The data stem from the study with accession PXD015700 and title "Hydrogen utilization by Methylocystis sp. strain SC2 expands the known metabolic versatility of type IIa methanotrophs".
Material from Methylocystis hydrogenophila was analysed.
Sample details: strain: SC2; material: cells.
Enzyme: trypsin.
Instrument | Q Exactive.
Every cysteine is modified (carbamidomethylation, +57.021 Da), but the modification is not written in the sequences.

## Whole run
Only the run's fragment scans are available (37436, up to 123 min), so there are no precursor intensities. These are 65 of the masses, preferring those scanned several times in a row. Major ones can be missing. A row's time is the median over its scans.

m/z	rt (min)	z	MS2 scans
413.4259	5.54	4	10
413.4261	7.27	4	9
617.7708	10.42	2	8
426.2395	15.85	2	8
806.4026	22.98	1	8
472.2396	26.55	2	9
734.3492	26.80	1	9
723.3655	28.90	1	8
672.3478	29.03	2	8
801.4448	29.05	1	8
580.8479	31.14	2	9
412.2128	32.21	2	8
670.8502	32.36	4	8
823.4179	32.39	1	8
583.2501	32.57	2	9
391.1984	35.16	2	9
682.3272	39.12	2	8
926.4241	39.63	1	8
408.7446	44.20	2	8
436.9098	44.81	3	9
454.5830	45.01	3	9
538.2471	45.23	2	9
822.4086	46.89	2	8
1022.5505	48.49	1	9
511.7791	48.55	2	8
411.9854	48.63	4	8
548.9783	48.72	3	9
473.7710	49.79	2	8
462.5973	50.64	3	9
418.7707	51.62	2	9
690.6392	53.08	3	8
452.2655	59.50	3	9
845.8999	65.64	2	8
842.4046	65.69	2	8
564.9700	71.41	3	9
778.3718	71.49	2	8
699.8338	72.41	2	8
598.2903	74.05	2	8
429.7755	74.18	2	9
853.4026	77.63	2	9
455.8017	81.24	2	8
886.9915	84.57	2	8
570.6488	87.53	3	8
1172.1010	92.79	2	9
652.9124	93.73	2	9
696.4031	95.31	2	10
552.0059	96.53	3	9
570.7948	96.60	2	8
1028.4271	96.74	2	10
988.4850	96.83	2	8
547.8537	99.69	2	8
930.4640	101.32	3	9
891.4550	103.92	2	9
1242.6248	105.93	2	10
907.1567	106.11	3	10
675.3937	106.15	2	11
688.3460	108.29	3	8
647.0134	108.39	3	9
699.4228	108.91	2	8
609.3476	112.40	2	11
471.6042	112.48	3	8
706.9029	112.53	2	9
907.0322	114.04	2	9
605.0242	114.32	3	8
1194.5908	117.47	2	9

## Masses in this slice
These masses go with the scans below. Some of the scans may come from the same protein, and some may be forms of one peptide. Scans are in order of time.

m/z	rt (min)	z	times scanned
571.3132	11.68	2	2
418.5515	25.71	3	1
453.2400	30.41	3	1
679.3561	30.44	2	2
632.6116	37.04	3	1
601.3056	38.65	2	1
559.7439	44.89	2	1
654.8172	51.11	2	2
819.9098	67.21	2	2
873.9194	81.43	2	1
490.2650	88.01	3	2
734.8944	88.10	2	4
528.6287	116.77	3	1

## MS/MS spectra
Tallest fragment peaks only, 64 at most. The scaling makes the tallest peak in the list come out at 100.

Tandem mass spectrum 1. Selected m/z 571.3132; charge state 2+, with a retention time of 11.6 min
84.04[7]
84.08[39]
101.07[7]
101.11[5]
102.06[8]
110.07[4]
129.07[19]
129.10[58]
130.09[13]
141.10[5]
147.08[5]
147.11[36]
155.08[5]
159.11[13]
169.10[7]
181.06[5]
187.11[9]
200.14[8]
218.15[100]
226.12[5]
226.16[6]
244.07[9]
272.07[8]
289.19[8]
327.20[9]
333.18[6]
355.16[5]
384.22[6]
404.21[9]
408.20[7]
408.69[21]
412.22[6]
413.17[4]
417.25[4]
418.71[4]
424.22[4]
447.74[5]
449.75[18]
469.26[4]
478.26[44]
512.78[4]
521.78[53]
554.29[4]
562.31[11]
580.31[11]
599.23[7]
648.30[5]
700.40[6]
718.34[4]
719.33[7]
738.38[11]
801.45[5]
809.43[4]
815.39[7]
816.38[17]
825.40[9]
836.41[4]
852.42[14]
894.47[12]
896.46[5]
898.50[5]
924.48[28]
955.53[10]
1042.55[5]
Candidate: VSGPTKPAADAK (very high)
Annotated peaks: 147.11: y1+, 218.15: y2+, 333.18: y3+, 404.21: y4+, 700.40: y7+, 801.45: y8+, 898.50: y9+, 449.75: y9++, 955.53: y10+, 478.26: y10++, 1042.55: y11+, 521.78: y11++, 187.11: b2+, 924.48: b10+, 129.10: y1-H2O+, 130.09: y1-NH3+, 200.14: y2-H2O+, 554.29: y6-H2O+, 469.26: y10-H2O++, 512.78: y11-H2O++, 169.10: b2-H2O+, 226.12: b3-H2O+, 424.22: b5-H2O+, 159.11: a2+, 562.31: precursor-H2O++, 155.08: int. GP, 226.16: int. KP, 327.20: int. PTK, 355.16: int. PAAD, 384.22: int. GPTK, 84.08: immonium K-NH3, 101.11: immonium K

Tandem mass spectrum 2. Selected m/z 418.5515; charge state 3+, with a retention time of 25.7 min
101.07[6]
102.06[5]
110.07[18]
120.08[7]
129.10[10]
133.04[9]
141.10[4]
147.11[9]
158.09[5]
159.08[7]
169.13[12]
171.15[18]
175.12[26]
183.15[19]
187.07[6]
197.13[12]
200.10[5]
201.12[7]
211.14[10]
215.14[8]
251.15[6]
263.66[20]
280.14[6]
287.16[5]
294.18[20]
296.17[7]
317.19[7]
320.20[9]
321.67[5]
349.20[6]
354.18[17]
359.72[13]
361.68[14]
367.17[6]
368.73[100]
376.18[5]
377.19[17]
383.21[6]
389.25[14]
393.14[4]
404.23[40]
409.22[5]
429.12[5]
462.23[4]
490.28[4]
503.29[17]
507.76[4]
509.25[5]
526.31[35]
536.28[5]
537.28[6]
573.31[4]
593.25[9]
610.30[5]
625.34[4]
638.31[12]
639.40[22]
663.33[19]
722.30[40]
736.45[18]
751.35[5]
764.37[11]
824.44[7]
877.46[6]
Candidate: PAAHLTCVSAAR (very high)
Annotated peaks: 175.12: y1+, 317.19: y3+, 404.23: y4+, 503.29: y5+, 663.33: y6+, 764.37: y7+, 877.46: y8+, 507.76: y9++, 377.19: b4+, 490.28: b5+, 296.17: b6++, 751.35: b7+, 376.18: b7++, 158.09: y1-NH3+, 573.31: b6-H2O+, 287.16: b6-H2O++, 367.17: b7-H2O++, 141.10: a2+, 349.20: a4+, 280.14: int. AAH, 110.07: immonium H, 133.04: immonium C(cam)

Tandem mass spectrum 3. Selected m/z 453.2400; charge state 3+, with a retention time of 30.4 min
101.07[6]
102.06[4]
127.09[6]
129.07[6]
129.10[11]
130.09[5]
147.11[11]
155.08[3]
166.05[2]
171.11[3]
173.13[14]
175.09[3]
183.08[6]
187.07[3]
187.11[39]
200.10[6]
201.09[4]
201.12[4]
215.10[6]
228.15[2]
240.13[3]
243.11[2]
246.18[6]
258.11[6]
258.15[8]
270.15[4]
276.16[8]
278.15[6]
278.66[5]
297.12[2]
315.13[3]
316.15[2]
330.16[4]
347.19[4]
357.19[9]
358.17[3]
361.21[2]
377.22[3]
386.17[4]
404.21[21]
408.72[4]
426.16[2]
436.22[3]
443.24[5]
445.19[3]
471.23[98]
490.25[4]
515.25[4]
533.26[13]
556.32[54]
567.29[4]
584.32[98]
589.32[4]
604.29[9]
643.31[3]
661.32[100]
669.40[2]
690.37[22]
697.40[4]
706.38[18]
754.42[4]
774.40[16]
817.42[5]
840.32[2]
Candidate: RAENIIGAEGAEK (low) or RAENILGAEGAEK (low)
Annotated peaks (best match): 147.11: y1+, 276.16: y2+, 347.19: y3+, 404.21: y4+, 533.26: y5+, 604.29: y6+, 661.32: y7+, 774.40: y8+, 228.15: b2+, 357.19: b3+, 471.23: b4+, 584.32: b5+, 697.40: b6+, 754.42: b7+, 129.10: y1-H2O+, 130.09: y1-NH3+, 258.15: y2-H2O+, 330.16: y3-NH3+, 515.25: y5-H2O+, 643.31: y7-H2O+, 567.29: b5-NH3+, 443.24: a4+, 556.32: a5+, 669.40: a6+, 101.07: int. GA-CO, 129.07: int. GA, 171.11: int. IG, 183.08: int. AE-H2O, 187.07: int. EG, 201.09: int. AE, 258.11: int. GAE, 297.12: int. AEN-H2O, 315.13: int. AEN, 102.06: immonium E

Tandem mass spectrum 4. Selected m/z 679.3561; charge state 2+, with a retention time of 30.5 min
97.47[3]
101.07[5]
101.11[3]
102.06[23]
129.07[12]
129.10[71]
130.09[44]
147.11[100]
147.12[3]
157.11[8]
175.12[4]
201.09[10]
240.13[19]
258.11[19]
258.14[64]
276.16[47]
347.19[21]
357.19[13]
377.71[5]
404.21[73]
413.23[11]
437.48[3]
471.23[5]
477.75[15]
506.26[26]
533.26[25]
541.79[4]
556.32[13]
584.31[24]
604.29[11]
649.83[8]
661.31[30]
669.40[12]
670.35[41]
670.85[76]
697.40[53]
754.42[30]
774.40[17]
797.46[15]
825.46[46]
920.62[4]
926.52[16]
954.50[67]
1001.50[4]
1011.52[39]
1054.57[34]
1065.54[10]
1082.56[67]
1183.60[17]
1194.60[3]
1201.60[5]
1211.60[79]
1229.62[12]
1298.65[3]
Candidate: RAENIIGAEGAEK (low) or RAENILGAEGAEK (low)
Annotated peaks (best match): 147.11: y1+, 276.16: y2+, 347.19: y3+, 404.21: y4+, 533.26: y5+, 604.29: y6+, 661.31: y7+, 774.40: y8+, 1201.60: y12+, 357.19: b3+, 471.23: b4+, 584.31: b5+, 697.40: b6+, 754.42: b7+, 377.71: b7++, 825.46: b8+, 413.23: b8++, 954.50: b9+, 477.75: b9++, 1011.52: b10+, 506.26: b10++, 1082.56: b11+, 541.79: b11++, 1211.60: b12+, 129.10: y1-H2O+, 130.09: y1-NH3+, 258.14: y2-H2O+, 1183.60: y12-H2O+, 1065.54: b11-NH3+, 556.32: a5+, 669.40: a6+, 797.46: a8+, 1054.57: a11+, 670.35: precursor-H2O++, 670.85: precursor-NH3++, 101.07: int. GA-CO, 129.07: int. GA, 201.09: int. AE, 258.11: int. GAE, 101.11: immonium K, 102.06: immonium E

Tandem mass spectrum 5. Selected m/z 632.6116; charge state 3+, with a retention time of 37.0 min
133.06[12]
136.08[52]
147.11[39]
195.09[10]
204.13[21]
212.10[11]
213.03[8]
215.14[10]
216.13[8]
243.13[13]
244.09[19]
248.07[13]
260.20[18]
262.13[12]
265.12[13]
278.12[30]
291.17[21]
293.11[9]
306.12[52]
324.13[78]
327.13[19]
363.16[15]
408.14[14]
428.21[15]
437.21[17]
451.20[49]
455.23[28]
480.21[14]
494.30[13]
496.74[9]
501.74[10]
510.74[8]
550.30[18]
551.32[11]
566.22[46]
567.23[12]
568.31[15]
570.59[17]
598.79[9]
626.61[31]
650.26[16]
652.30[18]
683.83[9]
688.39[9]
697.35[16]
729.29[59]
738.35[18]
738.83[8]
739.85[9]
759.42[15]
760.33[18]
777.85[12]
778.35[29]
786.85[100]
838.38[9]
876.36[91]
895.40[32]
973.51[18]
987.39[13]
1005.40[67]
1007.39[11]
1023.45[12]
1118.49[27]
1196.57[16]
Candidate: EGHPNDKLEFYDCSGK (very high)
Annotated peaks: 147.11: y1+, 204.13: y2+, 291.17: y3+, 451.20: y4+, 566.22: y5+, 729.29: y6+, 876.36: y7+, 1005.40: y8+, 1118.49: y9+, 786.85: y13++, 570.59: y14+++, 324.13: b3+, 650.26: b6+, 778.35: b7+, 510.74: b9++, 987.39: y8-H2O+, 777.85: y13-H2O++, 306.12: b3-H2O+, 760.33: b7-H2O+, 437.21: b8-H2O++, 501.74: b9-H2O++, 626.61: precursor-H2O+++, 195.09: int. GH, 212.10: int. PN, 215.14: int. LE-CO, 243.13: int. LE, 248.07: int. CS, 327.13: int. PND, 455.23: int. PNDK, 568.31: int. PNDKL, 697.35: int. PNDKLE, 136.08: immonium Y

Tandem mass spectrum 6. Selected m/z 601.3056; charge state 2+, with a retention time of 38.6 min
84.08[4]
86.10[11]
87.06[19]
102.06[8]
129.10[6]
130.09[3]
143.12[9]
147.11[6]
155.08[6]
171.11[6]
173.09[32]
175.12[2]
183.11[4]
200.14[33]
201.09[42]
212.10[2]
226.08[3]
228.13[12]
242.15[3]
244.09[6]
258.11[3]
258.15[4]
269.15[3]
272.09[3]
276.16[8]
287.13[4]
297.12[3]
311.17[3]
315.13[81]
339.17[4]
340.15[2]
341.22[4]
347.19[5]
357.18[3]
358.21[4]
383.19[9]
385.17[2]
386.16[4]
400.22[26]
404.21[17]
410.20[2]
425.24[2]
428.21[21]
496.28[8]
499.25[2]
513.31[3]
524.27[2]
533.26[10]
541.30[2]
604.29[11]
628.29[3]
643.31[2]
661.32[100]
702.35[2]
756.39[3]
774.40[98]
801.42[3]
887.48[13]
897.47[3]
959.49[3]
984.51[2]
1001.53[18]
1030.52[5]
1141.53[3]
Candidate: AENIIGAEGAEK (low) or AENILGAEGAEK (low)
Annotated peaks (best match): 147.11: y1+, 276.16: y2+, 347.19: y3+, 404.21: y4+, 533.26: y5+, 604.29: y6+, 661.32: y7+, 774.40: y8+, 887.48: y9+, 1001.53: y10+, 201.09: b2+, 315.13: b3+, 428.21: b4+, 541.30: b5+, 129.10: y1-H2O+, 130.09: y1-NH3+, 258.15: y2-H2O+, 643.31: y7-H2O+, 756.39: y8-H2O+, 984.51: y10-NH3+, 297.12: b3-H2O+, 410.20: b4-H2O+, 524.27: b5-NH3+, 173.09: a2+, 287.13: a3+, 400.22: a4+, 513.31: a5+, 143.12: int. IG-CO, 171.11: int. IG, 200.14: int. NI-CO, 226.08: int. EN-H2O, 228.13: int. NI, 242.15: int. IGA, 244.09: int. EN, 258.11: int. GAE, 339.17: int. ENI-H2O, 341.22: int. NII, 357.18: int. ENI, 84.08: immonium K-NH3, 86.10: immonium L/I, 87.06: immonium N, 102.06: immonium E

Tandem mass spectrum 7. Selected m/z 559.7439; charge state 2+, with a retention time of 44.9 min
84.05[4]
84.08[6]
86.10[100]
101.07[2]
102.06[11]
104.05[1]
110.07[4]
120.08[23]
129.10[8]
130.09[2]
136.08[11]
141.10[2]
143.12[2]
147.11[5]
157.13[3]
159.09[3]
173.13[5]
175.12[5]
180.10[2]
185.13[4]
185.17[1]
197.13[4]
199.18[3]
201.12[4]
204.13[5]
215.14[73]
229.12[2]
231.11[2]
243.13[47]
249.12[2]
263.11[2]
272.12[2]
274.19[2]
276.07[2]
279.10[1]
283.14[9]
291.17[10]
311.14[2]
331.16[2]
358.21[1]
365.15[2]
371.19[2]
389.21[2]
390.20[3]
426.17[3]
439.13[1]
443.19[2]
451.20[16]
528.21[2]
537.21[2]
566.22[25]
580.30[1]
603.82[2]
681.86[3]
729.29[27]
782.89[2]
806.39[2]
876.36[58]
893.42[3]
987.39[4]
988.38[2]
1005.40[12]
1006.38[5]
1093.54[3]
Against scan 5, the neutral mass is about 777.34 Da lighter. Recurring here: scan 5's y1+, y2+, y3+, y4+, y5+, y6+, y7+ and y8+.
Candidate: LEFYDCSGK (very high)
Annotated peaks: 147.11: y1+, 204.13: y2+, 291.17: y3+, 451.20: y4+, 566.22: y5+, 729.29: y6+, 365.15: y6++, 876.36: y7+, 1005.40: y8+, 243.13: b2+, 390.20: b3+, 129.10: y1-H2O+, 130.09: y1-NH3+, 987.39: y8-H2O+, 988.38: y8-NH3+, 215.14: a2+, 276.07: int. DC, 279.10: int. YD, 283.14: int. FY-CO, 311.14: int. FY, 426.17: int. FYD, 439.13: int. YDC, 84.05: immonium E-H2O, 84.08: immonium K-NH3, 86.10: immonium L/I, 102.06: immonium E, 120.08: immonium F, 136.08: immonium Y

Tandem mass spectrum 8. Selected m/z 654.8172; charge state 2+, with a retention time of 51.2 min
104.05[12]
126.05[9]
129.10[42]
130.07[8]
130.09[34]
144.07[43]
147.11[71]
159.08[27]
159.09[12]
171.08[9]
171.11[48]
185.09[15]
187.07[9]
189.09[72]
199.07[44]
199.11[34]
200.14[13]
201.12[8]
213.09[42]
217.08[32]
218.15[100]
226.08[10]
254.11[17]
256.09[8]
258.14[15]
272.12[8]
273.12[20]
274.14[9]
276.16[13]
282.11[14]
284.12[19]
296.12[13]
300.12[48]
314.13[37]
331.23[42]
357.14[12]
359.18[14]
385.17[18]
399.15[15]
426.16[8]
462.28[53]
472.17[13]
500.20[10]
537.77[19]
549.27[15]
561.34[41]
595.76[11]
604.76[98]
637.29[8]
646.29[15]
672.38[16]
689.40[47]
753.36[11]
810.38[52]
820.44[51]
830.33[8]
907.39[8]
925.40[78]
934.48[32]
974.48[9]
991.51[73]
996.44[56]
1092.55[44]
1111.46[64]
Candidate: DTTGNMQVMIAK (very high)
Annotated peaks: 147.11: y1+, 218.15: y2+, 331.23: y3+, 462.28: y4+, 561.34: y5+, 689.40: y6+, 820.44: y7+, 934.48: y8+, 991.51: y9+, 1092.55: y10+, 217.08: b2+, 129.10: y1-H2O+, 130.09: y1-NH3+, 200.14: y2-H2O+, 201.12: y2-NH3+, 672.38: y6-NH3+, 974.48: y9-NH3+, 537.77: y10-H2O++, 199.07: b2-H2O+, 300.12: b3-H2O+, 357.14: b4-H2O+, 472.17: b5-NH3+, 830.33: b8-NH3+, 189.09: a2+, 159.08: int. TG, 273.12: int. TGN, 359.18: int. MQV, 104.05: immonium M
Likely co-fragmented peptide: TPDADGGFSWEK (2+), giving 199.11: b2+, 276.16: y2+, 314.13: b3+, 385.17: b4+, 500.20: b5+, 549.27: y4+, 753.36: y6+, 810.38: y7+, 925.40: y8+, 996.44: y9+, 1111.46: y10+

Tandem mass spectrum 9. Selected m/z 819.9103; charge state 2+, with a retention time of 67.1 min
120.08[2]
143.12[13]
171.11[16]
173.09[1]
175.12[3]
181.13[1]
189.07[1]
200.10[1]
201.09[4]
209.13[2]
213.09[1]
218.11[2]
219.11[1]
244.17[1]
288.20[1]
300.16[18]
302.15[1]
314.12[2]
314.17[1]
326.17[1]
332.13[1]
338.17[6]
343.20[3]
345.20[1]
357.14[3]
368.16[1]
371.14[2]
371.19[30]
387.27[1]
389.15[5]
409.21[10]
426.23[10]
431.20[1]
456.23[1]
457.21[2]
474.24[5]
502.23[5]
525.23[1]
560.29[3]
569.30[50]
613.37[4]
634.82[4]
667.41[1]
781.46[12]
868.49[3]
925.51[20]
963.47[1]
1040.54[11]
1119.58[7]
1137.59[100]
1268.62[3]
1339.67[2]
Candidate: GIEAMPDGSPAPQ[+0.9840]VLR (very high)
Annotated peaks: 175.12: y1+, 288.20: y2+, 387.27: y3+, 613.37: y5+, 781.46: y7+, 868.49: y8+, 925.51: y9+, 1040.54: y10+, 1137.59: y11+, 569.30: y11++, 1268.62: y12+, 634.82: y12++, 1339.67: y13+, 171.11: b2+, 300.16: b3+, 371.19: b4+, 502.23: b5+, 426.23: y8-NH3++, 1119.58: y11-H2O+, 560.29: y11-H2O++, 143.12: a2+, 343.20: a4+, 474.24: a5+, 173.09: int. EA-CO, 201.09: int. EA, 213.09: int. PD, 314.12: int. EAM-H2O, 314.17: int. IEA, 326.17: int. PQ[+0.9840]V, 332.13: int. EAM, 357.14: int. PDGS, 525.23: int. PDGSPA

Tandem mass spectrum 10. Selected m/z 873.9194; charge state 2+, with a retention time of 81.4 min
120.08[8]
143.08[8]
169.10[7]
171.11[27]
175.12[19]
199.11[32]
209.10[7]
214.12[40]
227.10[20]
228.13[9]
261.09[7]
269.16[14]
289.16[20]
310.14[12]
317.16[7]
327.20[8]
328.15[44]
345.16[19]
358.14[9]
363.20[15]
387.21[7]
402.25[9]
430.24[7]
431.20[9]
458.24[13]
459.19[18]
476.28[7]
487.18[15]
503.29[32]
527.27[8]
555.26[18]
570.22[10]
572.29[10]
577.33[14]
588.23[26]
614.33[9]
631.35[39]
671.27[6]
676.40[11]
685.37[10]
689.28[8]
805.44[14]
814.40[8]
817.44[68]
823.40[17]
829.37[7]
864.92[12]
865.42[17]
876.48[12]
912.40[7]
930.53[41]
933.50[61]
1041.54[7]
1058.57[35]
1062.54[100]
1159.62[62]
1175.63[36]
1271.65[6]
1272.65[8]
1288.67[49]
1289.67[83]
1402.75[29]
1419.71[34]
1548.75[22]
Candidate: TPEMETQLWQTINR (high)
Annotated peaks: 175.12: y1+, 289.16: y2+, 402.25: y3+, 503.29: y4+, 631.35: y5+, 817.44: y6+, 1058.57: y8+, 1159.62: y9+, 1288.67: y10+, 1419.71: y11+, 1548.75: y12+, 823.40: y13++, 199.11: b2+, 328.15: b3+, 459.19: b4+, 588.23: b5+, 689.28: b6+, 614.33: y5-NH3+, 1041.54: y8-NH3+, 814.40: y13-H2O++, 310.14: b3-H2O+, 570.22: b5-H2O+, 671.27: b6-H2O+, 171.11: a2+, 431.20: a4+, 864.92: precursor-H2O++, 865.42: precursor-NH3++, 227.10: int. PE, 228.13: int. IN, 261.09: int. EM, 358.14: int. PEM, 487.18: int. PEME

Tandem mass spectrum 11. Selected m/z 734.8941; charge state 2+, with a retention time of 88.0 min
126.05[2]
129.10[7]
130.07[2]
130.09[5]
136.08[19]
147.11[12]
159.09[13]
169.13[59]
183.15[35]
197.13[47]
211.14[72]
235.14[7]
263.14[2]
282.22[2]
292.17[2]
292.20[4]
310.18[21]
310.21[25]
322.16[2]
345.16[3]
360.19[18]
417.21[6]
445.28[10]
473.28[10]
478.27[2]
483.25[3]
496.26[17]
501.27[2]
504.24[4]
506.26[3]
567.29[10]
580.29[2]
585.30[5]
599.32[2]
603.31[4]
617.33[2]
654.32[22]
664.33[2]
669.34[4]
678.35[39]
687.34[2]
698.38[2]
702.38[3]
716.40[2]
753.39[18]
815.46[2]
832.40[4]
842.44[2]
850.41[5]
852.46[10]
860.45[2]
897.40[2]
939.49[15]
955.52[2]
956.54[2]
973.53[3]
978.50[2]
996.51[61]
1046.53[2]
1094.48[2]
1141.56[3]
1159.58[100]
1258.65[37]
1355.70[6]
Candidate: LPVYGSVVSAWYK (very high)
Annotated peaks: 147.11: y1+, 310.18: y2+, 496.26: y3+, 567.29: y4+, 654.32: y5+, 753.39: y6+, 852.46: y7+, 939.49: y8+, 996.51: y9+, 1159.58: y10+, 580.29: y10++, 1258.65: y11+, 1355.70: y12+, 678.35: y12++, 211.14: b2+, 310.21: b3+, 473.28: b4+, 617.33: b6+, 716.40: b7+, 815.46: b8+, 973.53: b10+, 129.10: y1-H2O+, 130.09: y1-NH3+, 292.17: y2-H2O+, 978.50: y9-H2O+, 1141.56: y10-H2O+, 669.34: y12-H2O++, 292.20: b3-H2O+, 599.32: b6-H2O+, 698.38: b7-H2O+, 955.52: b10-H2O+, 183.15: a2+, 282.22: a3+, 445.28: a4+, 169.13: int. PV-CO, 197.13: int. PV, 235.14: int. VY-CO, 263.14: int. VY, 345.16: int. SAW, 360.19: int. PVY, 417.21: int. PVYG, 504.24: int. PVYGS, 603.31: int. PVYGSV, 136.08: immonium Y, 159.09: immonium W

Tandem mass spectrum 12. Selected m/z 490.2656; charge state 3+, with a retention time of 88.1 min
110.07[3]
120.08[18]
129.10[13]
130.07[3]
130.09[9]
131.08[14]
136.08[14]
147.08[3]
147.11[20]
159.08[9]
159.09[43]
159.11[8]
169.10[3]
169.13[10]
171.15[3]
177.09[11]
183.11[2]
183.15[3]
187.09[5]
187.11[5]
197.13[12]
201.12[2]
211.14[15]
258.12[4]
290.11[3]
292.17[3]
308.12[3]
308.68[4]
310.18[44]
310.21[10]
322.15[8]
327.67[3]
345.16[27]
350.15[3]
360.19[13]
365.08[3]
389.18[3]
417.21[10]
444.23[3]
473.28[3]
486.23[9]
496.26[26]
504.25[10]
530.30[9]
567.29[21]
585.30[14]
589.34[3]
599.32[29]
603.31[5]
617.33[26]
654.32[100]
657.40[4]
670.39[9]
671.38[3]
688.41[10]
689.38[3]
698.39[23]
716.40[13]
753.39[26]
Same neutral mass as scan 11, at another charge and at about the same time. The peaks in common include scan 11's b6+, b7+, y1+, y2+, y3+, y4+, y5+ and y6+.
Candidate: LPVYGSVVSAWYK (very high)
Annotated peaks: 147.11: y1+, 310.18: y2+, 496.26: y3+, 567.29: y4+, 654.32: y5+, 327.67: y5++, 753.39: y6+, 211.14: b2+, 310.21: b3+, 473.28: b4+, 530.30: b5+, 617.33: b6+, 716.40: b7+, 129.10: y1-H2O+, 130.09: y1-NH3+, 292.17: y2-H2O+, 147.08: y2-NH3++, 599.32: b6-H2O+, 698.39: b7-H2O+, 183.15: a2+, 688.41: a7+, 131.08: int. SA-CO, 159.08: int. SA, 159.11: int. SV-CO, 169.10: int. SV-H2O, 169.13: int. PV-CO, 187.11: int. SV, 197.13: int. PV, 258.12: int. AW, 290.11: int. YGS-H2O, 308.12: int. YGS, 322.15: int. WY-CO, 345.16: int. SAW, 350.15: int. WY, 360.19: int. PVY, 417.21: int. PVYG, 504.25: int. PVYGS, 603.31: int. PVYGSV, 136.08: immonium Y, 159.09: immonium W

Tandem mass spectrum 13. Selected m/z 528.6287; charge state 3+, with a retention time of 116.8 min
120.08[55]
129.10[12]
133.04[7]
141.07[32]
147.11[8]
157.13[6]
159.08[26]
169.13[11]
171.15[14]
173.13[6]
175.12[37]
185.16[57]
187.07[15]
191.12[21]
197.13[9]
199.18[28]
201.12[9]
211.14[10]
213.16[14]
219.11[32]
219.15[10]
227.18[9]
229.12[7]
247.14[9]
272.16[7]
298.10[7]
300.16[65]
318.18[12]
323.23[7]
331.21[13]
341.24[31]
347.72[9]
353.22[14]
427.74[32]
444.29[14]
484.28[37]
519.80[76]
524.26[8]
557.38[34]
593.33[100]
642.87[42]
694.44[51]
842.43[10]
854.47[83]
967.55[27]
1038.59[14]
Candidate: ADLVFAICHLLGVR (very high)
Annotated peaks: 175.12: y1+, 331.21: y3+, 444.29: y4+, 557.38: y5+, 694.44: y6+, 347.72: y6++, 854.47: y7+, 427.74: y7++, 967.55: y8+, 484.28: y8++, 1038.59: y9+, 519.80: y9++, 593.33: y10++, 642.87: y11++, 187.07: b2+, 300.16: b3+, 159.08: a2+, 272.16: a3+, 185.16: int. LV-CO, 191.12: int. FA-CO, 199.18: int. LL-CO, 201.12: int. DL-CO, 213.16: int. LV, 219.11: int. FA, 219.15: int. VF-CO, 227.18: int. LL, 229.12: int. DL, 247.14: int. VF, 298.10: int. CH, 318.18: int. VFA, 524.26: int. ICHL, 120.08: immonium F, 133.04: immonium C(cam)

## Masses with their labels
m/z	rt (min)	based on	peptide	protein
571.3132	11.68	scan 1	VSGPTKPAADAK	DUF2147 domain-containing protein (A0A3G8M1R7)
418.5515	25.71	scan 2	PAAHLTCVSAAR	metF
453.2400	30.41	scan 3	RAENIIGAEGAEK (I or L uncertain)	DUF937 domain-containing protein (A0ABX6EKZ6)
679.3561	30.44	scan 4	RAENIIGAEGAEK (I or L uncertain)	DUF937 domain-containing protein (A0ABX6EKZ6)
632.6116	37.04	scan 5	EGHPNDKLEFYDCSGK	DUF2147 domain-containing protein (A0A3G8M1R7)
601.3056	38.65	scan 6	AENIIGAEGAEK (I or L uncertain)	DUF937 domain-containing protein (A0ABX6EKZ6)
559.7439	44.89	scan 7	LEFYDCSGK	DUF2147 domain-containing protein (A0A3G8M1R7)
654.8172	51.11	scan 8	DTTGNMQVMIAK	DUF937 domain-containing protein (A0ABX6EKZ6)
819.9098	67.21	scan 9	GIEAMPDGSPAPQ[+0.9840]VLR	DUF2147 domain-containing protein (A0A3G8M1R7)
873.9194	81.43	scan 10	TPEMETQLWQTINR	metF
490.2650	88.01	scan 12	LPVYGSVVSAWYK	PRC-barrel domain containing protein (A0A3G8M368)
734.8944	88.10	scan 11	LPVYGSVVSAWYK	PRC-barrel domain containing protein (A0A3G8M368)
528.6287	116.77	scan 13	ADLVFAICHLLGVR	metF

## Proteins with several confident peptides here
- Scans 1, 5, 7 and 9: 4 peptides of DUF2147 domain-containing protein (EHO51_02095, A0A3G8M1R7, Methylocystis rosea). These scans cover residues 33-48, 53-68 and 122-133 of its 188 residues.
- Scans 2, 10 and 13: 3 peptides of Methylenetetrahydrofolate reductase (metF, A0ABX6ELJ8, Methylocystis rosea). These scans cover residues 25-38, 76-87 and 278-291 of its 299 residues.
- Scans 3, 4, 6 and 8: 3 peptides of DUF937 domain-containing protein (F7D13_16280, A0ABX6EKZ6, Methylocystis rosea). These scans cover residues 34-45 and 109-121 of its 143 residues.